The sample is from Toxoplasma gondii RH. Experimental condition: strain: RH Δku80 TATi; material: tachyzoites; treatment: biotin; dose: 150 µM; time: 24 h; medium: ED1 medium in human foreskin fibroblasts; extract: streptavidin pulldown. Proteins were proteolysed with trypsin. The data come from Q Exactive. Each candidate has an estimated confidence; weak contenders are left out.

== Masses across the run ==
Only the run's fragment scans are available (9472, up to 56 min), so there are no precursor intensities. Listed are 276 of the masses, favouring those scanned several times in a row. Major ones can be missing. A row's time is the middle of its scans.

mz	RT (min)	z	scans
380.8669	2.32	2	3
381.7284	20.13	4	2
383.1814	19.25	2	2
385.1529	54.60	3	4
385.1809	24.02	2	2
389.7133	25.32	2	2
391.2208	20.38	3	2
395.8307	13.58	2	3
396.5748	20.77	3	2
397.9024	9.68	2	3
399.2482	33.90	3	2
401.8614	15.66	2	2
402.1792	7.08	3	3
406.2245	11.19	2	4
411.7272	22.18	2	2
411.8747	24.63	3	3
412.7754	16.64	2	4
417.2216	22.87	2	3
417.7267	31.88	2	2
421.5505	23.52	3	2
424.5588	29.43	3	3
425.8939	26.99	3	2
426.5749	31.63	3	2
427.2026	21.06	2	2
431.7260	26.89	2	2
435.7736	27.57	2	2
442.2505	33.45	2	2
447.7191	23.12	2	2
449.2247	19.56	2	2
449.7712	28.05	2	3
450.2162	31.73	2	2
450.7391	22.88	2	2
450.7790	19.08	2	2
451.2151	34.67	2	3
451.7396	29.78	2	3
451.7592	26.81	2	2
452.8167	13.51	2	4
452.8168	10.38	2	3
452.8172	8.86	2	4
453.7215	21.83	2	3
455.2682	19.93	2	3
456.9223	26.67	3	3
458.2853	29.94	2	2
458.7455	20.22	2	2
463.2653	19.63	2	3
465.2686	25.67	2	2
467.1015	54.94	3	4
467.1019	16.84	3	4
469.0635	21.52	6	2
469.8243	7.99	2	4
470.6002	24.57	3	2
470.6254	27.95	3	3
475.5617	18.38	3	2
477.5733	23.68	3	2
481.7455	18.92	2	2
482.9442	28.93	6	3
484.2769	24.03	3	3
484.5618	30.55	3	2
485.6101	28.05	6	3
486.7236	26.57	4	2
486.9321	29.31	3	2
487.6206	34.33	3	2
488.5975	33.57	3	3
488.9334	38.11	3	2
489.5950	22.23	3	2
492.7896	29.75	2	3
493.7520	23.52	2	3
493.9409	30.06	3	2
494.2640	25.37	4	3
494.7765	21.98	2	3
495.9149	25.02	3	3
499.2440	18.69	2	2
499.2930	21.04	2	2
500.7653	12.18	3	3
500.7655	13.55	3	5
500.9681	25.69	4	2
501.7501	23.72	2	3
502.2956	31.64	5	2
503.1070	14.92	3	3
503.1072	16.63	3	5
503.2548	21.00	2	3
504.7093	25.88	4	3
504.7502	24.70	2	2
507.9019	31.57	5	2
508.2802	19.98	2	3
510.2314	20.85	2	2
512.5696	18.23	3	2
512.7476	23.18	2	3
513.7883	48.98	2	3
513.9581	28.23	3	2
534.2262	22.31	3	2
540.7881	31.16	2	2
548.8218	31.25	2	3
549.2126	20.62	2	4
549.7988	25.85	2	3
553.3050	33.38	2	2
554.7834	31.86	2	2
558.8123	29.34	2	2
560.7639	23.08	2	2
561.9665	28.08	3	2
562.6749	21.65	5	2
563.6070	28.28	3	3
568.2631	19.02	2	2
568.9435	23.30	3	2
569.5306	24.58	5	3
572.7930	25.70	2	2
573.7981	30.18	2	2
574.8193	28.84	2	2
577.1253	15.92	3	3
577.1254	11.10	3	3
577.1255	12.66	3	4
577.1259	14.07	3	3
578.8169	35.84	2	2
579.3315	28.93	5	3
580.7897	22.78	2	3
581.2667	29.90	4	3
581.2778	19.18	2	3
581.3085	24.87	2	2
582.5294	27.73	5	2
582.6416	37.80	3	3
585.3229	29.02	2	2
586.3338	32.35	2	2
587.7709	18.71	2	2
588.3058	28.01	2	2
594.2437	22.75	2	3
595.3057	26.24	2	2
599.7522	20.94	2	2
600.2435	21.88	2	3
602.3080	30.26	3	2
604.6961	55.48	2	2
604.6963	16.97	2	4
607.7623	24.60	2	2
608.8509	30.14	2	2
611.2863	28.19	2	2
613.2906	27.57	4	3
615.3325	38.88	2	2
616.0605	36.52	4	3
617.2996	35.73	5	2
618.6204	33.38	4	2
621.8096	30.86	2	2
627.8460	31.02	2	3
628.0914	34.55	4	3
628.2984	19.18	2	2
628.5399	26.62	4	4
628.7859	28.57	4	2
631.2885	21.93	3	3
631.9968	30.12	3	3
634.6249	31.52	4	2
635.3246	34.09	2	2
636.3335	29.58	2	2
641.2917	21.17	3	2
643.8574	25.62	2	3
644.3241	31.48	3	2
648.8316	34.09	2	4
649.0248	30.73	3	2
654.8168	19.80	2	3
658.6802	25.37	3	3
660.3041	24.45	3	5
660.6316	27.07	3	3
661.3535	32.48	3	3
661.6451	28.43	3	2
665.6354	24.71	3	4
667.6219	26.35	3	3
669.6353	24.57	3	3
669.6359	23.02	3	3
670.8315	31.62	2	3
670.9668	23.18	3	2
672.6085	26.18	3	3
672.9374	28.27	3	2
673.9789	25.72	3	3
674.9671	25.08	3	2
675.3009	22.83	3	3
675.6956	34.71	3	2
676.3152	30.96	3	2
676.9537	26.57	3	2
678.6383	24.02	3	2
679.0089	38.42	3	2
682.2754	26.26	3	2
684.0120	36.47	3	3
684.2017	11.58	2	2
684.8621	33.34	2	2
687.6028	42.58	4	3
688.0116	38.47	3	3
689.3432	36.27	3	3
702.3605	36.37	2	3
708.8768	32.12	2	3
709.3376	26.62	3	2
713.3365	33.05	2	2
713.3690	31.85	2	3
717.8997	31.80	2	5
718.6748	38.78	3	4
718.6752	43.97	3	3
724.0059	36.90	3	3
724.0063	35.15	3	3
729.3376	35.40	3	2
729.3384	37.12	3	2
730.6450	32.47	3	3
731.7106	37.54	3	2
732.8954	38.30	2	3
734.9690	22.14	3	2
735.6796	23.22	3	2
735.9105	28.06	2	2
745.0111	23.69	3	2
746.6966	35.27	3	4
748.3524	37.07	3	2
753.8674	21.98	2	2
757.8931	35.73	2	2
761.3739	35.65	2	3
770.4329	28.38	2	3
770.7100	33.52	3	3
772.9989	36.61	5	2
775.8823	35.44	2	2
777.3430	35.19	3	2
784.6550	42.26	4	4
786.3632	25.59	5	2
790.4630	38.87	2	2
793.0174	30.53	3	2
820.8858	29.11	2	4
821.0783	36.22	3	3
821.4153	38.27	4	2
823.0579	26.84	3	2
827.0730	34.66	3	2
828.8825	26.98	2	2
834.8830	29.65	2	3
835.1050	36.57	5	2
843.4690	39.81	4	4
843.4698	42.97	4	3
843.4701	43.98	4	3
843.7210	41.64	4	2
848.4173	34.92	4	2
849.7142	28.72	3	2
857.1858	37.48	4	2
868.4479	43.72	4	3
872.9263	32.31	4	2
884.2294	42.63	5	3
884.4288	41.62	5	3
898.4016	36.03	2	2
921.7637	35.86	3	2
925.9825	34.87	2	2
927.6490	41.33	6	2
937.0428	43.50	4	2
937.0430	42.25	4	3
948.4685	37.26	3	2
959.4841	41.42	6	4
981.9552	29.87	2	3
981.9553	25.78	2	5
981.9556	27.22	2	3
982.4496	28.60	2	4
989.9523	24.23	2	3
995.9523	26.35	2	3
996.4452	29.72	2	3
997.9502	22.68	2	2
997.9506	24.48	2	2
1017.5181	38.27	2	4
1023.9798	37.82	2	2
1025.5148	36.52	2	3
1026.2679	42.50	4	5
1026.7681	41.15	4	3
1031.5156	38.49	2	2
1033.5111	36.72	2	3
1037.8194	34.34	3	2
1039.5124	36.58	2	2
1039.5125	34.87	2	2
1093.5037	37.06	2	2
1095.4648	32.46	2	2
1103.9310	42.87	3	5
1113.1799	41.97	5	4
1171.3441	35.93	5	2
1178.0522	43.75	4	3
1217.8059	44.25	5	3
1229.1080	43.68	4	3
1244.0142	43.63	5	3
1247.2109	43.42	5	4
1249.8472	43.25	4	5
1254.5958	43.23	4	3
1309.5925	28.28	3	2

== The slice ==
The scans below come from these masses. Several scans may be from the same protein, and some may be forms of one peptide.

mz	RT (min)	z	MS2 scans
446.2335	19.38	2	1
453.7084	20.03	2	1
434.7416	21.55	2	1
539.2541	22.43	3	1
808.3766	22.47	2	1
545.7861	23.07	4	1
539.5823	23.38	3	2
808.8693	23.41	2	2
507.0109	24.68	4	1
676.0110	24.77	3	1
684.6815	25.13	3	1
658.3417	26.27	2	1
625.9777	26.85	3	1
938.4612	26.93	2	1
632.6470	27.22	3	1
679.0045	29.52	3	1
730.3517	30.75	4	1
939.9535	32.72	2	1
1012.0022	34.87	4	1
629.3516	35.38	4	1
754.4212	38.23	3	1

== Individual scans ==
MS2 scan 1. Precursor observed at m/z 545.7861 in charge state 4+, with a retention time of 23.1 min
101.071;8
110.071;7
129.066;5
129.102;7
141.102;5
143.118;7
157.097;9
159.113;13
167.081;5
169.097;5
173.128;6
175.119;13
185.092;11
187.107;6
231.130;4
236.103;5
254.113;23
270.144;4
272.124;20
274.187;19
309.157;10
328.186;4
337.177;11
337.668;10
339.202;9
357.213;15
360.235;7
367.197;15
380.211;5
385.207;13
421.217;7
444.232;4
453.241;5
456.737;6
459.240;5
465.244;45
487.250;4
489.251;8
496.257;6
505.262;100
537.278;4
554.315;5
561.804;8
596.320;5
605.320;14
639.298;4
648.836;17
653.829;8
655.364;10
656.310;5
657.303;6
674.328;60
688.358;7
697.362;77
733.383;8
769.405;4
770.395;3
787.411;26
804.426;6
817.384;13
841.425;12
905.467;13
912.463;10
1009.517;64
Top candidate: KC[Carbamidomethyl]TVQGLPSSLPAGETGHGKR
Probability correct: 0.99
Protein: Uncharacterized protein (TGRH88_042110, A0A7J6K186)
Peak annotations:
* 175.119 = y(1)
* 360.235 = y(3)
* 554.315 = y(5)
* 655.364 = y(6)
* 328.186 = y(6) 2+
* 841.425 = y(8)
* 421.217 = y(8) 2+
* 912.463 = y(9)
* 456.737 = y(9) 2+
* 1009.517 = y(10)
* 505.262 = y(10) 2+
* 337.177 = y(10) 3+
* 561.804 = y(11) 2+
* 605.320 = y(12) 2+
* 648.836 = y(13) 2+
* 697.362 = y(14) 2+
* 465.244 = y(14) 3+
* 489.251 = b(4)
* 309.157 = b(5) 2+
* 674.328 = b(6)
* 337.668 = b(6) 2+
* 787.411 = b(7)
* 496.257 = y(10)-H2O 2+
* 596.320 = y(12)-H2O 2+
* 688.358 = y(14)-H2O 2+
* 657.303 = b(6)-NH3
* 769.405 = b(7)-H2O
* 385.207 = b(7)-H2O 2+
* 129.066 = int(AG)
* 141.102 = int(PA-CO)
* 157.097 = int(PS-CO)
* 167.081 = int(PS-H2O)
* 169.097 = int(PA)
* 185.092 = int(PS)
* 254.113 = int(PSS-H2O)
* 272.124 = int(PSS)
* 339.202 = int(LPAG)
* 101.071 = imm. Q
* 110.071 = imm. H

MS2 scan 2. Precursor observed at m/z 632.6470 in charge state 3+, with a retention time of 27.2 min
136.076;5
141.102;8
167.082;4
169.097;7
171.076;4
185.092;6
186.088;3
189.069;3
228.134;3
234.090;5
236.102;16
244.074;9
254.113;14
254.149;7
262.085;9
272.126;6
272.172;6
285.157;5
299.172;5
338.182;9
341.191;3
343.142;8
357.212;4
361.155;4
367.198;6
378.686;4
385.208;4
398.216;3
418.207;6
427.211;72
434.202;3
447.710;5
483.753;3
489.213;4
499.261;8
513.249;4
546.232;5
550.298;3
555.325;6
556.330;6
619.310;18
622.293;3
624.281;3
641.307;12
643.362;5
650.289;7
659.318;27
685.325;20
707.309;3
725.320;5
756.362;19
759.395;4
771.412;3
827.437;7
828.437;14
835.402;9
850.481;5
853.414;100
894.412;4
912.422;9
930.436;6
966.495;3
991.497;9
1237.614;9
Top candidate: C[Carbamidomethyl]TVQGLPSSLPAGETGHGK
Probability correct: 0.99
Protein: Uncharacterized protein (TGRH88_042110, A0A7J6K186)
Peak annotations:
* 341.191 = y(3)
* 398.216 = y(4)
* 499.261 = y(5)
* 685.325 = y(7)
* 378.686 = y(8) 2+
* 853.414 = y(9)
* 427.211 = y(9) 2+
* 966.495 = y(10)
* 483.753 = y(10) 2+
* 1237.614 = y(13)
* 619.310 = y(13) 2+
* 262.085 = b(2)
* 361.155 = b(3)
* 489.213 = b(4)
* 546.232 = b(5)
* 659.318 = b(6)
* 756.362 = b(7)
* 930.436 = b(9)
* 835.402 = y(9)-H2O
* 418.207 = y(9)-H2O 2+
* 759.395 = y(16)-H2O 2+
* 244.074 = b(2)-H2O
* 343.142 = b(3)-H2O
* 641.307 = b(6)-H2O
* 912.422 = b(9)-H2O
* 234.090 = a(2)
* 141.102 = int(PA-CO)
* 167.082 = int(PS-H2O)
* 169.097 = int(PA)
* 185.092 = int(PS)
* 186.088 = int(QG)
* 228.134 = int(VQ)
* 254.113 = int(PSS-H2O)
* 272.126 = int(PSS)
* 285.157 = int(VQG)
* 299.172 = int(QGL)
* 385.208 = int(LPSS)

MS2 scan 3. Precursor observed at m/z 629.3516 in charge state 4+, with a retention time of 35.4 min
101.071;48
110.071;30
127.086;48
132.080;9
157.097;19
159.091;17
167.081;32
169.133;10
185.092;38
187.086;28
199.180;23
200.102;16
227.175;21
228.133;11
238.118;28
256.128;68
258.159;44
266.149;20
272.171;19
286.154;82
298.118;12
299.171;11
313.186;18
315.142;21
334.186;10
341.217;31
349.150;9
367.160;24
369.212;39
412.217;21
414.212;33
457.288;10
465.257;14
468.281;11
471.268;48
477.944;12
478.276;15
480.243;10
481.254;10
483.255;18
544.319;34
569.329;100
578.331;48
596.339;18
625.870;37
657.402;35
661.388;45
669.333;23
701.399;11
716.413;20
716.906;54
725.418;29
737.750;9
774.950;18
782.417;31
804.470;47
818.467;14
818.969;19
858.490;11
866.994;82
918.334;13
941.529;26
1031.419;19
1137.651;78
Top candidate: VWQPSALPSVQALPVHFISGKPR
Probability correct: 0.99
Protein: Uncharacterized protein (TGRH88_042110, A0A7J6K186)
Peak annotations:
* 272.171 = y(2)
* 457.288 = y(4)
* 544.319 = y(5)
* 657.402 = y(6)
* 804.470 = y(7)
* 941.529 = y(8)
* 471.268 = y(8) 2+
* 1137.651 = y(10)
* 569.329 = y(10) 2+
* 625.870 = y(11) 2+
* 661.388 = y(12) 2+
* 725.418 = y(13) 2+
* 774.950 = y(14) 2+
* 818.467 = y(15) 2+
* 866.994 = y(16) 2+
* 578.331 = y(16) 3+
* 286.154 = b(2)
* 414.212 = b(3)
* 669.333 = b(6)
* 782.417 = b(7)
* 716.413 = y(13)-H2O 2+
* 716.906 = y(13)-NH3 2+
* 258.159 = a(2)
* 157.097 = int(PS-CO)
* 167.081 = int(PS-H2O)
* 185.092 = int(PS)
* 200.102 = int(QA)
* 228.133 = int(VQ)
* 238.118 = int(PSA-H2O)
* 256.128 = int(PSA)
* 299.171 = int(VQA)
* 313.186 = int(QAL)
* 315.142 = int(WQ)
* 334.186 = int(PVH)
* 369.212 = int(PSAL)
* 412.217 = int(PSVQ)
* 481.254 = int(PVHF)
* 483.255 = int(PSVQA)
* 596.339 = int(PSVQAL)
* 101.071 = imm. Q
* 110.071 = imm. H
* 159.091 = imm. W
* 818.969 = y(15) 2+ isotope

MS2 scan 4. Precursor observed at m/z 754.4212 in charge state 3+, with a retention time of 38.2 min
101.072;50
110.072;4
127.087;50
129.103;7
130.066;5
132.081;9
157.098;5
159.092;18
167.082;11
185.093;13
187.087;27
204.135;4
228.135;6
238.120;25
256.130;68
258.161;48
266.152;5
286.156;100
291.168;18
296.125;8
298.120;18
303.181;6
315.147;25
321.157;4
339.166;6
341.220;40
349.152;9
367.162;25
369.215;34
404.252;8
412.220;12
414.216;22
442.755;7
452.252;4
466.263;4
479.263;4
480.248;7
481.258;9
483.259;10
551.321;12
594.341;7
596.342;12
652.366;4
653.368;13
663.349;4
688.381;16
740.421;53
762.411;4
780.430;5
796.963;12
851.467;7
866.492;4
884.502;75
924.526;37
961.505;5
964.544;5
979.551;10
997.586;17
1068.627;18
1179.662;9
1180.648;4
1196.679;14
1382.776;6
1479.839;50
Relative to scan 3, this peptide measures about 253.14 Da lighter. Shared peaks include scan 3's b(2) and b(3). Shifted by that mass, divided by the ion's charge: that scan's y(7) to 551.321 (y(5) here), y(8) to 688.381 (y(6) here), y(10) to 884.502 (y(8) here), y(10) 2+ to 442.755 (y(8) 2+ here), y(16) 2+ to 740.421 (y(14) 2+ here).
Top candidate: VWQPSALPSVQALPVHFISGK
Probability correct: 0.99
Protein: Uncharacterized protein (TGRH88_042110, A0A7J6K186)
Peak annotations:
* 204.135 = y(2)
* 291.168 = y(3)
* 404.252 = y(4)
* 551.321 = y(5)
* 688.381 = y(6)
* 884.502 = y(8)
* 442.755 = y(8) 2+
* 997.586 = y(9)
* 1068.627 = y(10)
* 1196.679 = y(11)
* 1382.776 = y(13)
* 1479.839 = y(14)
* 740.421 = y(14) 2+
* 796.963 = y(15) 2+
* 924.526 = y(18) 2+
* 286.156 = b(2)
* 414.216 = b(3)
* 129.103 = y(1)-H2O
* 866.492 = y(8)-H2O
* 1179.662 = y(11)-NH3
* 979.551 = y(19)-H2O 2+
* 258.161 = a(2)
* 157.098 = int(PS-CO)
* 167.082 = int(PS-H2O)
* 185.093 = int(PS)
* 228.135 = int(VQ)
* 238.120 = int(PSA-H2O)
* 256.130 = int(PSA)
* 315.147 = int(WQ)
* 369.215 = int(PSAL)
* 412.220 = int(PSVQ)
* 481.258 = int(PVHF)
* 483.259 = int(PSVQA)
* 594.341 = int(PVHFI)
* 596.342 = int(PSVQAL)
* 101.072 = imm. Q
* 110.072 = imm. H
* 159.092 = imm. W

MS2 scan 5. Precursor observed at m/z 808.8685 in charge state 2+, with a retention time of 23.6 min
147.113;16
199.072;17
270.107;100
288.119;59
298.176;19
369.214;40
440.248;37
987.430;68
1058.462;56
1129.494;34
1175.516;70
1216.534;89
Top candidate: DTAISAAGN[Deamidated]NSC[Carbamidomethyl]HGIK
Probability correct: 0.50
Other possibilities: DTAISAAGNN[Deamidated]SC[Carbamidomethyl]HGIK (prob. 0.30)
The fragments leave the site open.
Protein: Uncharacterized protein (TGRH88_042110, A0A7J6K186)
Peak annotations, taking the likeliest candidate:
* 147.113 = y(1)
* 987.430 = y(9)
* 1058.462 = y(10)
* 1129.494 = y(11)
* 1216.534 = y(12)
* 288.119 = b(3)
* 199.072 = b(2)-H2O
* 270.107 = b(3)-H2O

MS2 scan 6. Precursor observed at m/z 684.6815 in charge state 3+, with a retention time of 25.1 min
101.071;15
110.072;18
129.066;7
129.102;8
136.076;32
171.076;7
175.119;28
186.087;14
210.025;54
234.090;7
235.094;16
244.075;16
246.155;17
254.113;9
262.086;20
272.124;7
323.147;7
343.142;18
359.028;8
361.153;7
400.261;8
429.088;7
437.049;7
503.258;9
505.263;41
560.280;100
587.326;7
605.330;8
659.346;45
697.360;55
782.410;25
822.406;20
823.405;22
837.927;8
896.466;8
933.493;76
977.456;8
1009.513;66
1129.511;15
Against scan 1, this peptide measures about 128.09 Da lighter. Shared peaks include that scan's y(1), y(10), y(10) 2+, y(12) 2+ and y(14) 2+. Moved by the same mass: that scan's b(4) to 361.153 (b(3) here).
Top candidate: C[Carbamidomethyl]TVQGLPSSLPAGETGHGKR
Probability correct: 0.90
Protein: Uncharacterized protein (TGRH88_042110, A0A7J6K186)
Peak annotations:
* 175.119 = y(1)
* 1009.513 = y(10)
* 505.263 = y(10) 2+
* 605.330 = y(12) 2+
* 697.360 = y(14) 2+
* 782.410 = y(16) 2+
* 262.086 = b(2)
* 361.153 = b(3)
* 823.405 = y(8)-H2O
* 837.927 = y(17)-NH3 2+
* 244.075 = b(2)-H2O
* 343.142 = b(3)-H2O
* 234.090 = a(2)
* 254.113 = int(PSS-H2O)
* 272.124 = int(PSS)
* 101.071 = imm. Q
* 110.072 = imm. H

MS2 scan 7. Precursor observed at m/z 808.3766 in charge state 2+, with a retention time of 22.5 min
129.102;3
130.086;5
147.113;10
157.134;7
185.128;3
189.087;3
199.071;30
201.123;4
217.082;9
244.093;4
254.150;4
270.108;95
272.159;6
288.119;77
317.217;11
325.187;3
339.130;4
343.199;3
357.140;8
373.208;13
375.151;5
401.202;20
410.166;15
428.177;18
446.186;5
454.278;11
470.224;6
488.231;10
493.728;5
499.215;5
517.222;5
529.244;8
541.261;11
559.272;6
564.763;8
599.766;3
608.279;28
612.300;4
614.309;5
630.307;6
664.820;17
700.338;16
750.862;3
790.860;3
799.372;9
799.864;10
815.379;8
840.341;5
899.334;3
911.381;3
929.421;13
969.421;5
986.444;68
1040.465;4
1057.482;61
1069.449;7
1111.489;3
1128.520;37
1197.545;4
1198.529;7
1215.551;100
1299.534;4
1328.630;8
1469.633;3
Top candidate: DTAISAAGNNSC[Carbamidomethyl]HGIK
Probability correct: 0.99
Protein: Uncharacterized protein (TGRH88_042110, A0A7J6K186)
Peak annotations:
* 147.113 = y(1)
* 317.217 = y(3)
* 454.278 = y(4)
* 614.309 = y(5)
* 815.379 = y(7)
* 929.421 = y(8)
* 986.444 = y(9)
* 493.728 = y(9) 2+
* 1057.482 = y(10)
* 529.244 = y(10) 2+
* 1128.520 = y(11)
* 564.763 = y(11) 2+
* 1215.551 = y(12)
* 608.279 = y(12) 2+
* 1328.630 = y(13)
* 664.820 = y(13) 2+
* 700.338 = y(14) 2+
* 750.862 = y(15) 2+
* 217.082 = b(2)
* 288.119 = b(3)
* 401.202 = b(4)
* 488.231 = b(5)
* 559.272 = b(6)
* 630.307 = b(7)
* 1299.534 = b(13)
* 1469.633 = b(15)
* 129.102 = y(1)-H2O
* 130.086 = y(1)-NH3
* 969.421 = y(9)-NH3
* 1111.489 = y(11)-NH3
* 1197.545 = y(12)-H2O
* 1198.529 = y(12)-NH3
* 599.766 = y(12)-NH3 2+
* 199.071 = b(2)-H2O
* 270.108 = b(3)-H2O
* 470.224 = b(5)-H2O
* 541.261 = b(6)-H2O
* 612.300 = b(7)-H2O
* 189.087 = a(2)
* 373.208 = a(4)
* 799.372 = precursor-H2O 2+
* 799.864 = precursor-NH3 2+
* 157.134 = int(AI-CO)
* 185.128 = int(AI)
* 201.123 = int(IS)
* 254.150 = int(AIS-H2O)
* 272.159 = int(AIS)
* 343.199 = int(AISA)

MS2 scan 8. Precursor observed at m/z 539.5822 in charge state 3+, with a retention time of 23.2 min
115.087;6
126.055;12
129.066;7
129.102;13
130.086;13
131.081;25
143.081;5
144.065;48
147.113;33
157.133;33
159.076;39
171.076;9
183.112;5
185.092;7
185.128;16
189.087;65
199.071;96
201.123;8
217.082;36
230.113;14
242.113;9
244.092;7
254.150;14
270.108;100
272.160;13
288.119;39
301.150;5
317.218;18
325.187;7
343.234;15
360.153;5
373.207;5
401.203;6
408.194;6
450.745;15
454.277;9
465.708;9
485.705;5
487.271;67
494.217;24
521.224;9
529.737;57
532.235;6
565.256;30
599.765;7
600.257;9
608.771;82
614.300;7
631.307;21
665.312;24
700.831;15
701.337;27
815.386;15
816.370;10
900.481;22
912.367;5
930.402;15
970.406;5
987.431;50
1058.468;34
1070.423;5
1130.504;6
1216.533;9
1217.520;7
Compared with scan 7, the neutral mass is about 0.99 Da heavier. The peaks in common include that scan's b(2), b(3), b(4), y(1), y(3), y(4) and y(7). Shifted by that mass, divided by the ion's charge: that scan's y(8) to 930.402, y(9) to 987.431, y(9) 2+ to 494.217, y(10) to 1058.468, y(10) 2+ to 529.737.
Top candidate: DTAISAAGN[Deamidated]NSC[Carbamidomethyl]HGIK
Probability correct: 0.85
Other possibilities: DTAISAAGNN[Deamidated]SC[Carbamidomethyl]HGIK (prob. 0.15)
The fragments leave the site open.
Protein: Uncharacterized protein (TGRH88_042110, A0A7J6K186)
Peak annotations, taking the likeliest candidate:
* 147.113 = y(1)
* 317.218 = y(3)
* 454.277 = y(4)
* 701.337 = y(6)
* 815.386 = y(7)
* 408.194 = y(7) 2+
* 930.402 = y(8)
* 465.708 = y(8) 2+
* 987.431 = y(9)
* 494.217 = y(9) 2+
* 1058.468 = y(10)
* 529.737 = y(10) 2+
* 565.256 = y(11) 2+
* 1216.533 = y(12)
* 608.771 = y(12) 2+
* 665.312 = y(13) 2+
* 700.831 = y(14) 2+
* 217.082 = b(2)
* 288.119 = b(3)
* 401.203 = b(4)
* 129.102 = y(1)-H2O
* 130.086 = y(1)-NH3
* 970.406 = y(9)-NH3
* 485.705 = y(9)-NH3 2+
* 521.224 = y(10)-NH3 2+
* 599.765 = y(12)-H2O 2+
* 600.257 = y(12)-NH3 2+
* 199.071 = b(2)-H2O
* 270.108 = b(3)-H2O
* 189.087 = a(2)
* 373.207 = a(4)
* 115.087 = int(AA-CO)
* 129.066 = int(AG)
* 131.081 = int(SA-CO)
* 143.081 = int(AA)
* 157.133 = int(AI-CO)
* 159.076 = int(SA)
* 183.112 = int(IS-H2O)
* 185.128 = int(AI)
* 201.123 = int(IS)
* 230.113 = int(SAA)
* 244.092 = int(AGN[Deamidated])
* 254.150 = int(AIS-H2O)
* 272.160 = int(AIS)

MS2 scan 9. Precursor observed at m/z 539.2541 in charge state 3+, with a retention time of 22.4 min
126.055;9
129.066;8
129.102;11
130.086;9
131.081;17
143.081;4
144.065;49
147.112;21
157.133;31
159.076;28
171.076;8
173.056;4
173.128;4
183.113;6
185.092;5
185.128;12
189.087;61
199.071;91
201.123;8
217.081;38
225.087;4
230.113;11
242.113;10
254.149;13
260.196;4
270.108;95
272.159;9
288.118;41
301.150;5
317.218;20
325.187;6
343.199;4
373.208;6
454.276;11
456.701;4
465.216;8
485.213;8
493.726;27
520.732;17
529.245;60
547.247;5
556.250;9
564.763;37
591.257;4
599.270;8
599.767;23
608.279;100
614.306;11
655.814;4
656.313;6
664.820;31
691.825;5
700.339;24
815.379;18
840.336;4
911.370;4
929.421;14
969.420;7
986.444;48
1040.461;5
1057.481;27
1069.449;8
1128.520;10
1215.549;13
Same neutral mass as scan 7, in a different charge state and at about the same time. Shared peaks include that scan's y(10), y(10) 2+, y(11), y(11) 2+, y(12), y(12) 2+, y(13) 2+ and y(14) 2+.
Top candidate: DTAISAAGNNSC[Carbamidomethyl]HGIK
Probability correct: 0.99
Protein: Uncharacterized protein (TGRH88_042110, A0A7J6K186)
Peak annotations:
* 147.112 = y(1)
* 260.196 = y(2)
* 317.218 = y(3)
* 454.276 = y(4)
* 614.306 = y(5)
* 815.379 = y(7)
* 929.421 = y(8)
* 465.216 = y(8) 2+
* 986.444 = y(9)
* 493.726 = y(9) 2+
* 1057.481 = y(10)
* 529.245 = y(10) 2+
* 1128.520 = y(11)
* 564.763 = y(11) 2+
* 1215.549 = y(12)
* 608.279 = y(12) 2+
* 664.820 = y(13) 2+
* 700.339 = y(14) 2+
* 217.081 = b(2)
* 288.118 = b(3)
* 129.102 = y(1)-H2O
* 130.086 = y(1)-NH3
* 456.701 = y(8)-NH3 2+
* 969.420 = y(9)-NH3
* 485.213 = y(9)-NH3 2+
* 1040.461 = y(10)-NH3
* 520.732 = y(10)-NH3 2+
* 556.250 = y(11)-NH3 2+
* 599.270 = y(12)-H2O 2+
* 599.767 = y(12)-NH3 2+
* 655.814 = y(13)-H2O 2+
* 656.313 = y(13)-NH3 2+
* 691.825 = y(14)-NH3 2+
* 199.071 = b(2)-H2O
* 270.108 = b(3)-H2O
* 189.087 = a(2)
* 129.066 = int(AG)
* 131.081 = int(SA-CO)
* 143.081 = int(AA)
* 157.133 = int(AI-CO)
* 159.076 = int(SA)
* 173.128 = int(IS-CO)
* 183.113 = int(IS-H2O)
* 185.128 = int(AI)
* 201.123 = int(IS)
* 230.113 = int(SAA)
* 254.149 = int(AIS-H2O)
* 272.159 = int(AIS)
* 343.199 = int(AISA)
* 373.208 = int(TAIS)

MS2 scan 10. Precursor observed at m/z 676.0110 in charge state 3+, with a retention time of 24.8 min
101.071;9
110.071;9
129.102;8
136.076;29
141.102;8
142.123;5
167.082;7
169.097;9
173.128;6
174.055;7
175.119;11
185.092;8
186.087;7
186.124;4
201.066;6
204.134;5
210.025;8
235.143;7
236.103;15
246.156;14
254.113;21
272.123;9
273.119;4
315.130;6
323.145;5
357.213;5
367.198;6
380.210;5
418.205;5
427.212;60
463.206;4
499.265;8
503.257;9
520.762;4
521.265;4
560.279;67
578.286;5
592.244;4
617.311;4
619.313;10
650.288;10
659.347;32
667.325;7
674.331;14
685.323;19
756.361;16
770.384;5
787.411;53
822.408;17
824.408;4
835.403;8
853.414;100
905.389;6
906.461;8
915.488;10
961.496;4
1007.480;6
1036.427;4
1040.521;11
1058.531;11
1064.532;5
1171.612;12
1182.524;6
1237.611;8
Top candidate: KC[Carbamidomethyl]TVQGLPSSLPAGETGHGK picked at isotope +2
Probability correct: 0.90
Protein: Uncharacterized protein (TGRH88_042110, A0A7J6K186)
Peak annotations:
* 204.134 = y(2)
* 499.265 = y(5)
* 685.323 = y(7)
* 756.361 = y(8)
* 853.414 = y(9)
* 427.212 = y(9) 2+
* 1237.611 = y(13)
* 619.313 = y(13) 2+
* 617.311 = b(5)
* 674.331 = b(6)
* 787.411 = b(7)
* 1058.531 = b(10)
* 1171.612 = b(11)
* 129.102 = y(1)-H2O
* 186.124 = y(2)-H2O
* 667.325 = y(7)-H2O
* 835.403 = y(9)-H2O
* 418.205 = y(9)-H2O 2+
* 770.384 = b(7)-NH3
* 1040.521 = b(10)-H2O
* 520.762 = b(10)-H2O 2+
* 141.102 = int(PA-CO)
* 167.082 = int(PS-H2O)
* 169.097 = int(PA)
* 185.092 = int(PS)
* 186.087 = int(QG)
* 254.113 = int(PSS-H2O)
* 272.123 = int(PSS)
* 101.071 = imm. Q
* 110.071 = imm. H
* 521.265 = b(10)-H2O 2+ isotope

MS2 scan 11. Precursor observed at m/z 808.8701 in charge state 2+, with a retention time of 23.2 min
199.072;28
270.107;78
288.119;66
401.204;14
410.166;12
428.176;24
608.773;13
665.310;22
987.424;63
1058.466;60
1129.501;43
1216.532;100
Top candidate: DTAISAAGN[Deamidated]NSC[Carbamidomethyl]HGIK
Probability correct: 0.50
Other possibilities: DTAISAAGNN[Deamidated]SC[Carbamidomethyl]HGIK (prob. 0.35)
The fragments leave the site open.
Protein: Uncharacterized protein (TGRH88_042110, A0A7J6K186)
Peak annotations, taking the likeliest candidate:
* 987.424 = y(9)
* 1058.466 = y(10)
* 1129.501 = y(11)
* 1216.532 = y(12)
* 608.773 = y(12) 2+
* 665.310 = y(13) 2+
* 288.119 = b(3)
* 401.204 = b(4)
* 199.072 = b(2)-H2O
* 270.107 = b(3)-H2O

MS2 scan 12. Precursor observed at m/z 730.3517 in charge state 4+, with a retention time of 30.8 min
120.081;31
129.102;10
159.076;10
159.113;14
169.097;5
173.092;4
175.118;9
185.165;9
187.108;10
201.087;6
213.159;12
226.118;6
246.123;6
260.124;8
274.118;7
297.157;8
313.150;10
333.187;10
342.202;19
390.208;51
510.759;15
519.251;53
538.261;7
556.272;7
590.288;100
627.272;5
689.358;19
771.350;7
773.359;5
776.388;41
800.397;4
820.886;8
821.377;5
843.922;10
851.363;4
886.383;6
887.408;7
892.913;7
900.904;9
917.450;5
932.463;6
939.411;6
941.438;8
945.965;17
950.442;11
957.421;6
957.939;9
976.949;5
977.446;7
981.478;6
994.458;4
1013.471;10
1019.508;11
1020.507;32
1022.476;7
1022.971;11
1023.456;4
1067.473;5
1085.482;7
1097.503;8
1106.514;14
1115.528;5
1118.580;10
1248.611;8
Top candidate: TGTPAQGSADAAGFSSASHVVSGVSVAEGGTR
Probability correct: 0.99
Protein: Uncharacterized protein (TGRH88_042110, A0A7J6K186)
Peak annotations:
* 175.118 = y(1)
* 333.187 = y(3)
* 390.208 = y(4)
* 519.251 = y(5)
* 590.288 = y(6)
* 689.358 = y(7)
* 776.388 = y(8)
* 1019.508 = y(11)
* 1118.580 = y(12)
* 800.397 = y(17) 2+
* 843.922 = y(18) 2+
* 917.450 = y(19) 2+
* 945.965 = y(20) 2+
* 981.478 = y(21) 2+
* 159.076 = b(2)
* 260.124 = b(3)
* 556.272 = b(6)
* 771.350 = b(9)
* 886.383 = b(10)
* 957.421 = b(11)
* 1085.482 = b(13)
* 851.363 = b(19) 2+
* 900.904 = b(20) 2+
* 950.442 = b(21) 2+
* 1022.476 = b(23) 2+
* 1115.528 = b(25) 2+
* 538.261 = b(6)-H2O
* 939.411 = b(11)-H2O
* 1067.473 = b(13)-H2O
* 941.438 = b(21)-H2O 2+
* 1013.471 = b(23)-H2O 2+
* 1106.514 = b(25)-H2O 2+
* 159.113 = int(VS-CO)
* 169.097 = int(PA)
* 173.092 = int(AE-CO)
* 187.108 = int(VS)
* 201.087 = int(AE)
* 297.157 = int(PAQ)
* 120.081 = imm. F
* 1022.971 = b(23) 2+ isotope

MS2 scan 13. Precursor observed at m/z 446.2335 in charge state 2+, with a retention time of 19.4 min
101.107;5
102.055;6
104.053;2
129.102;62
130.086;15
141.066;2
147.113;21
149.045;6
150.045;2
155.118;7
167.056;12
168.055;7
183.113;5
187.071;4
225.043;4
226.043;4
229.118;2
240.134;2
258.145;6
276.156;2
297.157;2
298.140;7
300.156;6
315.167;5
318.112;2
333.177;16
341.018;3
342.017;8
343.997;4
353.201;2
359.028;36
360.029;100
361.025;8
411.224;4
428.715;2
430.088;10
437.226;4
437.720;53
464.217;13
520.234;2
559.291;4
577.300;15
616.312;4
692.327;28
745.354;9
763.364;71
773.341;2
Top candidate: KADLMGEK
Probability correct: 0.99
Protein: Uncharacterized protein (TGRH88_042110, A0A7J6K186)
Peak annotations:
* 147.113 = y(1)
* 276.156 = y(2)
* 333.177 = y(3)
* 464.217 = y(4)
* 577.300 = y(5)
* 692.327 = y(6)
* 763.364 = y(7)
* 315.167 = b(3)
* 559.291 = b(5)
* 616.312 = b(6)
* 745.354 = b(7)
* 129.102 = y(1)-H2O
* 130.086 = y(1)-NH3
* 258.145 = y(2)-H2O
* 183.113 = b(2)-NH3
* 297.157 = b(3)-H2O
* 298.140 = b(3)-NH3
* 411.224 = b(4)-NH3
* 101.107 = a(1)
* 437.226 = precursor-H2O 2+
* 437.720 = precursor-NH3 2+
* 187.071 = int(AD)
* 229.118 = int(DL)
* 300.156 = int(ADL)
* 318.112 = int(MGE)
* 102.055 = imm. E
* 104.053 = imm. M

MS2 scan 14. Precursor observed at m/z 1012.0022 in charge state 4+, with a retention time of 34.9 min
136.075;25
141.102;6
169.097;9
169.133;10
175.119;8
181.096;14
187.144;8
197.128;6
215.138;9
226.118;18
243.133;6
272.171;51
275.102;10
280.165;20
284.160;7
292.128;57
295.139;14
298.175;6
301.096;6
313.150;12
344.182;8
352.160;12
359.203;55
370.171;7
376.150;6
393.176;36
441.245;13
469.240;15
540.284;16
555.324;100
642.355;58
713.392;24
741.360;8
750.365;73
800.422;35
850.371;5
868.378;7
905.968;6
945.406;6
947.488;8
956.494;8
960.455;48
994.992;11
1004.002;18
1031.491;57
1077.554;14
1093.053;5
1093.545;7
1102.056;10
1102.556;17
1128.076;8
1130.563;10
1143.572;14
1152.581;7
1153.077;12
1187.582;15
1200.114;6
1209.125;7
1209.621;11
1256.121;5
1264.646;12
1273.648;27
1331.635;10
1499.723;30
Top candidate: YQTPGSSFPLSATRPVETSPVTLEPAGSGVAC[Carbamidomethyl]SASPVSPR
Probability correct: 0.99
Protein: Uncharacterized protein (TGRH88_042110, A0A7J6K186)
Peak annotations:
* 175.119 = y(1)
* 272.171 = y(2)
* 359.203 = y(3)
* 555.324 = y(5)
* 642.355 = y(6)
* 713.392 = y(7)
* 800.422 = y(8)
* 960.455 = y(9)
* 1031.491 = y(10)
* 1130.563 = y(11)
* 1187.582 = y(12)
* 1331.635 = y(14)
* 1499.723 = y(16)
* 750.365 = y(16) 2+
* 292.128 = b(2)
* 393.176 = b(3)
* 868.378 = b(8)
* 1102.056 = b(21) 2+
* 1152.581 = b(22) 2+
* 1209.125 = b(23) 2+
* 1273.648 = b(24) 2+
* 441.245 = y(4)-NH3
* 741.360 = y(16)-H2O 2+
* 275.102 = b(2)-NH3
* 376.150 = b(3)-NH3
* 850.371 = b(8)-H2O
* 994.992 = b(19)-H2O 2+
* 1093.053 = b(21)-H2O 2+
* 1093.545 = b(21)-NH3 2+
* 1143.572 = b(22)-H2O 2+
* 1200.114 = b(23)-H2O 2+
* 141.102 = int(PA-CO)
* 169.097 = int(PA)
* 169.133 = int(PV-CO)
* 187.144 = int(TL-CO)
* 197.128 = int(PV)
* 215.138 = int(TL)
* 226.118 = int(PAG)
* 243.133 = int(LE)
* 280.165 = int(PLS-H2O)
* 284.160 = int(SPV)
* 298.175 = int(PLS)
* 313.150 = int(PAGS)
* 344.182 = int(TLE)
* 370.171 = int(PAGSG)
* 469.240 = int(PAGSGV)
* 136.075 = imm. Y
* 1102.556 = b(21) 2+ isotope
* 1153.077 = b(22) 2+ isotope
* 1209.621 = b(23) 2+ isotope

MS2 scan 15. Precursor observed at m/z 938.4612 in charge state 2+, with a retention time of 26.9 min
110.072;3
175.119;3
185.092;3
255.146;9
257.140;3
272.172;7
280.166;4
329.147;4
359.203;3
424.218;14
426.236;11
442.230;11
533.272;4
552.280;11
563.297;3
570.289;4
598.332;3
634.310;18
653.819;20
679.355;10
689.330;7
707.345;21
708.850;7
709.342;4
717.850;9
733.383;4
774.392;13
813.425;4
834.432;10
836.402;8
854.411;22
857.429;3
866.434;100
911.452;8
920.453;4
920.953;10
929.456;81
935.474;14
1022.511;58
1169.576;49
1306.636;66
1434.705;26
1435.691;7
Top candidate: GSPSLQHFSTTVTSSSPR
Probability correct: 0.99
Protein: Uncharacterized protein (TGRH88_042110, A0A7J6K186)
Peak annotations:
* 175.119 = y(1)
* 272.172 = y(2)
* 359.203 = y(3)
* 533.272 = y(5)
* 634.310 = y(6)
* 733.383 = y(7)
* 834.432 = y(8)
* 935.474 = y(9)
* 1022.511 = y(10)
* 1169.576 = y(11)
* 1306.636 = y(12)
* 653.819 = y(12) 2+
* 1434.705 = y(13)
* 717.850 = y(13) 2+
* 774.392 = y(14) 2+
* 866.434 = y(16) 2+
* 329.147 = b(4)
* 442.230 = b(5)
* 570.289 = b(6)
* 707.345 = b(7)
* 854.411 = b(8)
* 255.146 = y(2)-NH3
* 708.850 = y(13)-H2O 2+
* 709.342 = y(13)-NH3 2+
* 857.429 = y(16)-H2O 2+
* 424.218 = b(5)-H2O
* 552.280 = b(6)-H2O
* 689.330 = b(7)-H2O
* 836.402 = b(8)-H2O
* 679.355 = a(7)
* 929.456 = precursor-H2O 2+
* 185.092 = int(SP)
* 426.236 = int(PSLQ)
* 110.072 = imm. H

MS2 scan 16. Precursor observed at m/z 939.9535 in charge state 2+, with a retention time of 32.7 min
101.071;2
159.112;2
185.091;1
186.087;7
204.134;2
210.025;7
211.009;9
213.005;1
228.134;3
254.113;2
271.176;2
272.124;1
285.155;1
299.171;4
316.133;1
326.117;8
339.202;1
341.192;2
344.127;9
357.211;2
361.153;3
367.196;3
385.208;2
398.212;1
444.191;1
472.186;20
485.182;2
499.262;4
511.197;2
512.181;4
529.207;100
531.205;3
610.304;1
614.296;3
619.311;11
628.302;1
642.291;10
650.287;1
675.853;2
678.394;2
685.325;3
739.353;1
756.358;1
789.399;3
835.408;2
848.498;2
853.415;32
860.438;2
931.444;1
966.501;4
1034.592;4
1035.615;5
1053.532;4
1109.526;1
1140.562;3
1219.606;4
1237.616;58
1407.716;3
Compared with scan 2, this peptide measures about 17.03 Da lighter. The peaks in common include scan 2's y(3), y(4), y(5), y(7), y(9), y(10), y(13) and y(13) 2+. Shifted by that mass: scan 2's b(3) to 344.127, b(4) to 472.186, b(5) to 529.207, b(6) to 642.291.
Top candidate: C[Pyro-carbamidomethyl]TVQGLPSSLPAGETGHGK
Probability correct: 0.70
Protein: Uncharacterized protein (TGRH88_042110, A0A7J6K186), if the peptide is right
Peak annotations:
* 204.134 = y(2)
* 341.192 = y(3)
* 398.212 = y(4)
* 499.262 = y(5)
* 628.302 = y(6)
* 685.325 = y(7)
* 756.358 = y(8)
* 853.415 = y(9)
* 966.501 = y(10)
* 1053.532 = y(11)
* 1140.562 = y(12)
* 1237.616 = y(13)
* 619.311 = y(13) 2+
* 675.853 = y(14) 2+
* 1407.716 = y(15)
* 344.127 = b(3)
* 472.186 = b(4)
* 529.207 = b(5)
* 642.291 = b(6)
* 835.408 = y(9)-H2O
* 1219.606 = y(13)-H2O
* 326.117 = b(3)-H2O
* 511.197 = b(5)-H2O
* 512.181 = b(5)-NH3
* 316.133 = a(3)
* 444.191 = a(4)
* 614.296 = a(6)
* 931.444 = precursor-NH3 2+
* 185.091 = int(PS)
* 186.087 = int(QG)
* 228.134 = int(VQ)
* 254.113 = int(PSS-H2O)
* 272.124 = int(PSS)
* 285.155 = int(VQG)
* 299.171 = int(QGL)
* 339.202 = int(LPAG)
* 385.208 = int(LPSS)
* 101.071 = imm. Q

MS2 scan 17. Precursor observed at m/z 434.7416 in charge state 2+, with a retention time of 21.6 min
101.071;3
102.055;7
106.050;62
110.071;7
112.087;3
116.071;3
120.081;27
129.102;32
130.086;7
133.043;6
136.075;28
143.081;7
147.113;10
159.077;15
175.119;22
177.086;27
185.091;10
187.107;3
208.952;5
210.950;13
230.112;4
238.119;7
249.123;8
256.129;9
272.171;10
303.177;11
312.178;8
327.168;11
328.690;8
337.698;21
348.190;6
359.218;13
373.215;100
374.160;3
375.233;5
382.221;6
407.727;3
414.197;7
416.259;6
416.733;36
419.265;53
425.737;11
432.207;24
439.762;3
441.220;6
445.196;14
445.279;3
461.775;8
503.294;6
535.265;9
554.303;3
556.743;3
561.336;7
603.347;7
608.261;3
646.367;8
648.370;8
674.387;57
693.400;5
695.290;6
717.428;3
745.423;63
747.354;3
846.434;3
Top candidate: no confident match

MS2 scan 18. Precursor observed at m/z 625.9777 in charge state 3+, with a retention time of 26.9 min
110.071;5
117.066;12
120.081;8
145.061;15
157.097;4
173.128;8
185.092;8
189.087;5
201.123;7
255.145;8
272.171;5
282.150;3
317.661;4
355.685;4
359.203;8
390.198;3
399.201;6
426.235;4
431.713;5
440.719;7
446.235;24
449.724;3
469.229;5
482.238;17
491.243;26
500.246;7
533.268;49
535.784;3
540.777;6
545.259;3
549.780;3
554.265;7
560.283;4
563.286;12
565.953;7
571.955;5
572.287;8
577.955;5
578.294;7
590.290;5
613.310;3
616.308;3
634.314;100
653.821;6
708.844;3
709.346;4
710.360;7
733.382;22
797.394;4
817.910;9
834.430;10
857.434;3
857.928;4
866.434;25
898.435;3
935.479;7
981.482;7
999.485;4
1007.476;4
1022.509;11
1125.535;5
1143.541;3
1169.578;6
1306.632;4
The same neutral mass as scan 15, at another charge and at about the same time. Recurring here: scan 15's y(7), y(8), y(9), y(10), y(11), y(12), y(12) 2+ and y(16) 2+.
Top candidate: GSPSLQHFSTTVTSSSPR
Probability correct: 0.99
Protein: Uncharacterized protein (TGRH88_042110, A0A7J6K186)
Peak annotations:
* 272.171 = y(2)
* 359.203 = y(3)
* 446.235 = y(4)
* 533.268 = y(5)
* 634.314 = y(6)
* 317.661 = y(6) 2+
* 733.382 = y(7)
* 834.430 = y(8)
* 935.479 = y(9)
* 1022.509 = y(10)
* 1169.578 = y(11)
* 1306.632 = y(12)
* 653.821 = y(12) 2+
* 817.910 = y(15) 2+
* 866.434 = y(16) 2+
* 577.955 = y(16) 3+
* 145.061 = b(2)
* 1143.541 = b(11)
* 255.145 = y(2)-NH3
* 616.308 = y(6)-H2O
* 708.844 = y(13)-H2O 2+
* 857.434 = y(16)-H2O 2+
* 857.928 = y(16)-NH3 2+
* 1125.535 = b(11)-H2O
* 117.066 = a(2)
* 157.097 = int(SP-CO)
* 173.128 = int(SL-CO)
* 185.092 = int(SP)
* 189.087 = int(ST)
* 201.123 = int(SL)
* 426.235 = int(PSLQ)
* 710.360 = int(PSLQHF)
* 110.071 = imm. H
* 120.081 = imm. F
* 578.294 = y(16) 3+ isotope
* 709.346 = y(13)-H2O 2+ isotope

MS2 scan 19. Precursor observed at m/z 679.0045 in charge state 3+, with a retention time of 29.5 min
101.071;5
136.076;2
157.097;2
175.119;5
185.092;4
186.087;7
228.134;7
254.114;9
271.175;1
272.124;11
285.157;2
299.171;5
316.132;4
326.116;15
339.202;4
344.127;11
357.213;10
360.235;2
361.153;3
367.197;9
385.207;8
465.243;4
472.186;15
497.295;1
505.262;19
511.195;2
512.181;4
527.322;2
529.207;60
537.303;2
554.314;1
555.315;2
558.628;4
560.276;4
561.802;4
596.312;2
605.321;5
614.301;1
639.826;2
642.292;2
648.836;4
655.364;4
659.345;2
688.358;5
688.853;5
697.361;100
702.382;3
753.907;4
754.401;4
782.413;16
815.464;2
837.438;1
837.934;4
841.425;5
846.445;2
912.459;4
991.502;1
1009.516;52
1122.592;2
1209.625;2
Compared with scan 6, the neutral mass is about 17.03 Da lighter. The peaks in common include scan 6's y(1), y(10), y(10) 2+, y(12) 2+, y(14) 2+ and y(16) 2+. Moved by the same mass: scan 6's b(3) to 344.127.
Top candidate: C[Pyro-carbamidomethyl]TVQGLPSSLPAGETGHGKR
Probability correct: 0.70
Protein: Uncharacterized protein (TGRH88_042110, A0A7J6K186), if the peptide is right
Peak annotations:
* 175.119 = y(1)
* 360.235 = y(3)
* 497.295 = y(4)
* 554.314 = y(5)
* 655.364 = y(6)
* 841.425 = y(8)
* 912.459 = y(9)
* 1009.516 = y(10)
* 505.262 = y(10) 2+
* 1122.592 = y(11)
* 561.802 = y(11) 2+
* 1209.625 = y(12)
* 605.321 = y(12) 2+
* 648.836 = y(13) 2+
* 697.361 = y(14) 2+
* 753.907 = y(15) 2+
* 782.413 = y(16) 2+
* 846.445 = y(17) 2+
* 344.127 = b(3)
* 472.186 = b(4)
* 529.207 = b(5)
* 642.292 = b(6)
* 991.502 = y(10)-H2O
* 596.312 = y(12)-H2O 2+
* 639.826 = y(13)-H2O 2+
* 688.358 = y(14)-H2O 2+
* 688.853 = y(14)-NH3 2+
* 837.438 = y(17)-H2O 2+
* 837.934 = y(17)-NH3 2+
* 326.116 = b(3)-H2O
* 511.195 = b(5)-H2O
* 512.181 = b(5)-NH3
* 316.132 = a(3)
* 157.097 = int(PS-CO)
* 185.092 = int(PS)
* 186.087 = int(QG)
* 228.134 = int(VQ)
* 254.114 = int(PSS-H2O)
* 272.124 = int(PSS)
* 285.157 = int(VQG)
* 299.171 = int(QGL)
* 339.202 = int(LPAG)
* 385.207 = int(LPSS)
* 101.071 = imm. Q

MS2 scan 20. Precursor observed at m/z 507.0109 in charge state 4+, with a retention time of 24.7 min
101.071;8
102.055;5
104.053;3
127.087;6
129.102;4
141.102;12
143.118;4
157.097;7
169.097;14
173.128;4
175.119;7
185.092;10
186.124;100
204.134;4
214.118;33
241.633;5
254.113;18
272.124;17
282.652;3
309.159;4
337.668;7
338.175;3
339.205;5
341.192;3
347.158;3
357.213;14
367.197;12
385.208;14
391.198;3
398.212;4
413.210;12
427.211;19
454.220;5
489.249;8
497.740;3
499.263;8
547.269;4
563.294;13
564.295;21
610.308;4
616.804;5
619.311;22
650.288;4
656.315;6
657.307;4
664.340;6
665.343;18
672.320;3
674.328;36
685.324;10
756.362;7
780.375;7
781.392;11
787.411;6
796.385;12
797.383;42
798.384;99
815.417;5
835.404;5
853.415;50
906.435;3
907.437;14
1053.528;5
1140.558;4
Top candidate: KC[Carbamidomethyl]TVQGLPSSLPAGETGHGK picked at isotope +1
Probability correct: 0.99
Protein: Uncharacterized protein (TGRH88_042110, A0A7J6K186)
Peak annotations:
* 204.134 = y(2)
* 341.192 = y(3)
* 398.212 = y(4)
* 499.263 = y(5)
* 685.324 = y(7)
* 756.362 = y(8)
* 853.415 = y(9)
* 427.211 = y(9) 2+
* 1053.528 = y(11)
* 1140.558 = y(12)
* 619.311 = y(13) 2+
* 413.210 = y(13) 3+
* 489.249 = b(4)
* 309.159 = b(5) 2+
* 674.328 = b(6)
* 337.668 = b(6) 2+
* 787.411 = b(7)
* 129.102 = y(1)-H2O
* 186.124 = y(2)-H2O
* 835.404 = y(9)-H2O
* 610.308 = y(13)-H2O 2+
* 656.315 = b(6)-H2O
* 657.307 = b(6)-NH3
* 385.208 = b(7)-H2O 2+
* 254.113 = int(PSS-H2O)
* 272.124 = int(PSS)
* 339.205 = int(LPAG)
* 101.071 = imm. Q
* 102.055 = imm. E

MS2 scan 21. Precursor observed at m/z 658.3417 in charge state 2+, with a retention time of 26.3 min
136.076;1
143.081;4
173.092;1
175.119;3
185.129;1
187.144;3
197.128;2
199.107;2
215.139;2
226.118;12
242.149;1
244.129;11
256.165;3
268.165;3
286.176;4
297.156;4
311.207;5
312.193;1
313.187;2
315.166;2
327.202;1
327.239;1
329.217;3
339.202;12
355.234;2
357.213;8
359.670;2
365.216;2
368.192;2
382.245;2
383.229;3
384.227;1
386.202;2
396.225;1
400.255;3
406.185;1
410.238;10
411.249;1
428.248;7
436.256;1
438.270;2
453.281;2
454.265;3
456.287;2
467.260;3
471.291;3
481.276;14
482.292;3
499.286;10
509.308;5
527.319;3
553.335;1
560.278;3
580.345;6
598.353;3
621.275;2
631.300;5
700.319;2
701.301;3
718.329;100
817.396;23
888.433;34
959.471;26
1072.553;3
Top candidate: AATLAAVPSQAC[Carbamidomethyl]R
Probability correct: 0.99
Protein: Uncharacterized protein (TGRH88_042110, A0A7J6K186)
Peak annotations:
* 175.119 = y(1)
* 406.185 = y(3)
* 621.275 = y(5)
* 718.329 = y(6)
* 359.670 = y(6) 2+
* 817.396 = y(7)
* 888.433 = y(8)
* 959.471 = y(9)
* 1072.553 = y(10)
* 143.081 = b(2)
* 244.129 = b(3)
* 357.213 = b(4)
* 428.248 = b(5)
* 499.286 = b(6)
* 598.353 = b(7)
* 700.319 = y(6)-H2O
* 701.301 = y(6)-NH3
* 226.118 = b(3)-H2O
* 339.202 = b(4)-H2O
* 410.238 = b(5)-H2O
* 481.276 = b(6)-H2O
* 580.345 = b(7)-H2O
* 329.217 = a(4)
* 400.255 = a(5)
* 471.291 = a(6)
* 173.092 = int(AT)
* 185.129 = int(LA)
* 187.144 = int(TL-CO)
* 197.128 = int(VP)
* 215.139 = int(TL)
* 242.149 = int(AAV)
* 256.165 = int(LAA)
* 268.165 = int(AVP)
* 286.176 = int(ATL)
* 355.234 = int(LAAV)

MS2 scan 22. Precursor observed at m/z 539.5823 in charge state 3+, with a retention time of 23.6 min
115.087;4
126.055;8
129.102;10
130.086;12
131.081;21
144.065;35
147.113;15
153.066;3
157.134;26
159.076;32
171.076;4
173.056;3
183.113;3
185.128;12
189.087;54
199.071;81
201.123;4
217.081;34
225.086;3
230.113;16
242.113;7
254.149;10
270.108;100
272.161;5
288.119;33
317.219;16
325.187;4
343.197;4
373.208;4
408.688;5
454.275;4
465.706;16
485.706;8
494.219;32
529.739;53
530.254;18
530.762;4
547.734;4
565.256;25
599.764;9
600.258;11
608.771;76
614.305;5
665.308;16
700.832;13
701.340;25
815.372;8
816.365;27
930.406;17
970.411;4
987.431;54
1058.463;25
Same precursor as scan 8 and at about the same time. A modification may sit on another residue here, which would move the fragments between the two sites. Recurring here: that scan's y(9), y(9) 2+, y(10), y(10) 2+, y(11) 2+, y(12) 2+, y(13) 2+ and y(14) 2+.
Top candidate: DTAISAAGNN[Deamidated]SC[Carbamidomethyl]HGIK
Probability correct: 0.95
Protein: Uncharacterized protein (TGRH88_042110, A0A7J6K186)
Peak annotations:
* 147.113 = y(1)
* 317.219 = y(3)
* 454.275 = y(4)
* 614.305 = y(5)
* 701.340 = y(6)
* 816.365 = y(7)
* 408.688 = y(7) 2+
* 930.406 = y(8)
* 465.706 = y(8) 2+
* 987.431 = y(9)
* 494.219 = y(9) 2+
* 1058.463 = y(10)
* 529.739 = y(10) 2+
* 565.256 = y(11) 2+
* 608.771 = y(12) 2+
* 665.308 = y(13) 2+
* 700.832 = y(14) 2+
* 217.081 = b(2)
* 288.119 = b(3)
* 129.102 = y(1)-H2O
* 130.086 = y(1)-NH3
* 970.411 = y(9)-NH3
* 485.706 = y(9)-NH3 2+
* 599.764 = y(12)-H2O 2+
* 600.258 = y(12)-NH3 2+
* 199.071 = b(2)-H2O
* 270.108 = b(3)-H2O
* 189.087 = a(2)
* 131.081 = int(SA-CO)
* 157.134 = int(AI-CO)
* 159.076 = int(SA)
* 183.113 = int(IS-H2O)
* 185.128 = int(AI)
* 201.123 = int(IS)
* 230.113 = int(SAA)
* 254.149 = int(AIS-H2O)
* 272.161 = int(AIS)
* 343.197 = int(AISA)
* 373.208 = int(TAIS)

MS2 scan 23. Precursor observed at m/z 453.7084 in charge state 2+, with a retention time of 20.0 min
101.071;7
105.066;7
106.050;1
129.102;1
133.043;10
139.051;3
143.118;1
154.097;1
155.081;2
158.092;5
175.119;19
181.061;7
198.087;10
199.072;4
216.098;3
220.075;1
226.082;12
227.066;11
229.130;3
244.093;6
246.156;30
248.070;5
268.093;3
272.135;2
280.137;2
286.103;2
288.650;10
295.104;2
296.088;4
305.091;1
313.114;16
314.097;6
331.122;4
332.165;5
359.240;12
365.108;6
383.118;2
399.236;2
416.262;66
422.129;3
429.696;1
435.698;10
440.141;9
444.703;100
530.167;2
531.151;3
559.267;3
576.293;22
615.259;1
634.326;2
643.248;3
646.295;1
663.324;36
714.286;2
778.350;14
Top candidate: QDSC[Carbamidomethyl]GLAR
Probability correct: 0.99
Protein: Uncharacterized protein (TGRH88_042110, A0A7J6K186)
Peak annotations:
* 175.119 = y(1)
* 246.156 = y(2)
* 359.240 = y(3)
* 416.262 = y(4)
* 576.293 = y(5)
* 288.650 = y(5) 2+
* 663.324 = y(6)
* 332.165 = y(6) 2+
* 778.350 = y(7)
* 244.093 = b(2)
* 331.122 = b(3)
* 158.092 = y(1)-NH3
* 229.130 = y(2)-NH3
* 399.236 = y(4)-NH3
* 559.267 = y(5)-NH3
* 280.137 = y(5)-NH3 2+
* 646.295 = y(6)-NH3
* 226.082 = b(2)-H2O
* 227.066 = b(2)-NH3
* 313.114 = b(3)-H2O
* 314.097 = b(3)-NH3
* 530.167 = b(5)-H2O
* 531.151 = b(5)-NH3
* 643.248 = b(6)-H2O
* 714.286 = b(7)-H2O
* 101.071 = a(1)
* 216.098 = a(2)
* 444.703 = precursor-H2O 2+
* 220.075 = int(SC[Carbamidomethyl]-CO)
* 248.070 = int(SC[Carbamidomethyl])
* 305.091 = int(SC[Carbamidomethyl]G)
* 133.043 = imm. C(cam)

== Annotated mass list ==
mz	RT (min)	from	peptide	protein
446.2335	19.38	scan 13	KADLMGEK	Uncharacterized protein (A0A7J6K186)
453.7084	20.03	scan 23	QDSC[Carbamidomethyl]GLAR	Uncharacterized protein (A0A7J6K186)
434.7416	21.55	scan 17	unknown	-
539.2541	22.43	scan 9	DTAISAAGNNSC[Carbamidomethyl]HGIK	Uncharacterized protein (A0A7J6K186)
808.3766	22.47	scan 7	DTAISAAGNNSC[Carbamidomethyl]HGIK	Uncharacterized protein (A0A7J6K186)
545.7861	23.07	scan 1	KC[Carbamidomethyl]TVQGLPSSLPAGETGHGKR	Uncharacterized protein (A0A7J6K186)
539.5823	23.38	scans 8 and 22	DTAISAAGNN[Deamidated]SC[Carbamidomethyl]HGIK	Uncharacterized protein (A0A7J6K186)
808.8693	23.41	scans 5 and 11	DTAISAAGN[Deamidated]NSC[Carbamidomethyl]HGIK (site uncertain)	Uncharacterized protein (A0A7J6K186)
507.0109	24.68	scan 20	KC[Carbamidomethyl]TVQGLPSSLPAGETGHGK picked at isotope +1	Uncharacterized protein (A0A7J6K186)
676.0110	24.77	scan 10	KC[Carbamidomethyl]TVQGLPSSLPAGETGHGK picked at isotope +2	Uncharacterized protein (A0A7J6K186)
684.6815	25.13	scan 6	C[Carbamidomethyl]TVQGLPSSLPAGETGHGKR	Uncharacterized protein (A0A7J6K186)
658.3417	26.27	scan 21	AATLAAVPSQAC[Carbamidomethyl]R	Uncharacterized protein (A0A7J6K186)
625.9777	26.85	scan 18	GSPSLQHFSTTVTSSSPR	Uncharacterized protein (A0A7J6K186)
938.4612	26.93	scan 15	GSPSLQHFSTTVTSSSPR	Uncharacterized protein (A0A7J6K186)
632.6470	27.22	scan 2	C[Carbamidomethyl]TVQGLPSSLPAGETGHGK	Uncharacterized protein (A0A7J6K186)
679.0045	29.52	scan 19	C[Pyro-carbamidomethyl]TVQGLPSSLPAGETGHGKR (uncertain)	Uncharacterized protein (A0A7J6K186), if the peptide is right
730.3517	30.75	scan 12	TGTPAQGSADAAGFSSASHVVSGVSVAEGGTR	Uncharacterized protein (A0A7J6K186)
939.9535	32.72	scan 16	C[Pyro-carbamidomethyl]TVQGLPSSLPAGETGHGK (uncertain)	Uncharacterized protein (A0A7J6K186), if the peptide is right
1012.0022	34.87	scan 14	YQTPGSSFPLSATRPVETSPVTLEPAGSGVAC[Carbamidomethyl]SASPVSPR	Uncharacterized protein (A0A7J6K186)
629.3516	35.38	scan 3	VWQPSALPSVQALPVHFISGKPR	Uncharacterized protein (A0A7J6K186)
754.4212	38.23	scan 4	VWQPSALPSVQALPVHFISGK	Uncharacterized protein (A0A7J6K186)

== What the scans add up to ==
- Scans 1, 2, 3, 4, 5, 6, 7, 8, 9, 10, 11, 12, 13, 14, 15, 18, 20, 21, 22 and 23: 13 peptides of Uncharacterized protein (TGRH88_042110, A0A7J6K186). These scans cover residues 17-143, 164-186 and 213-241 of its 720 residues. Scans 16 and 19 may belong here too.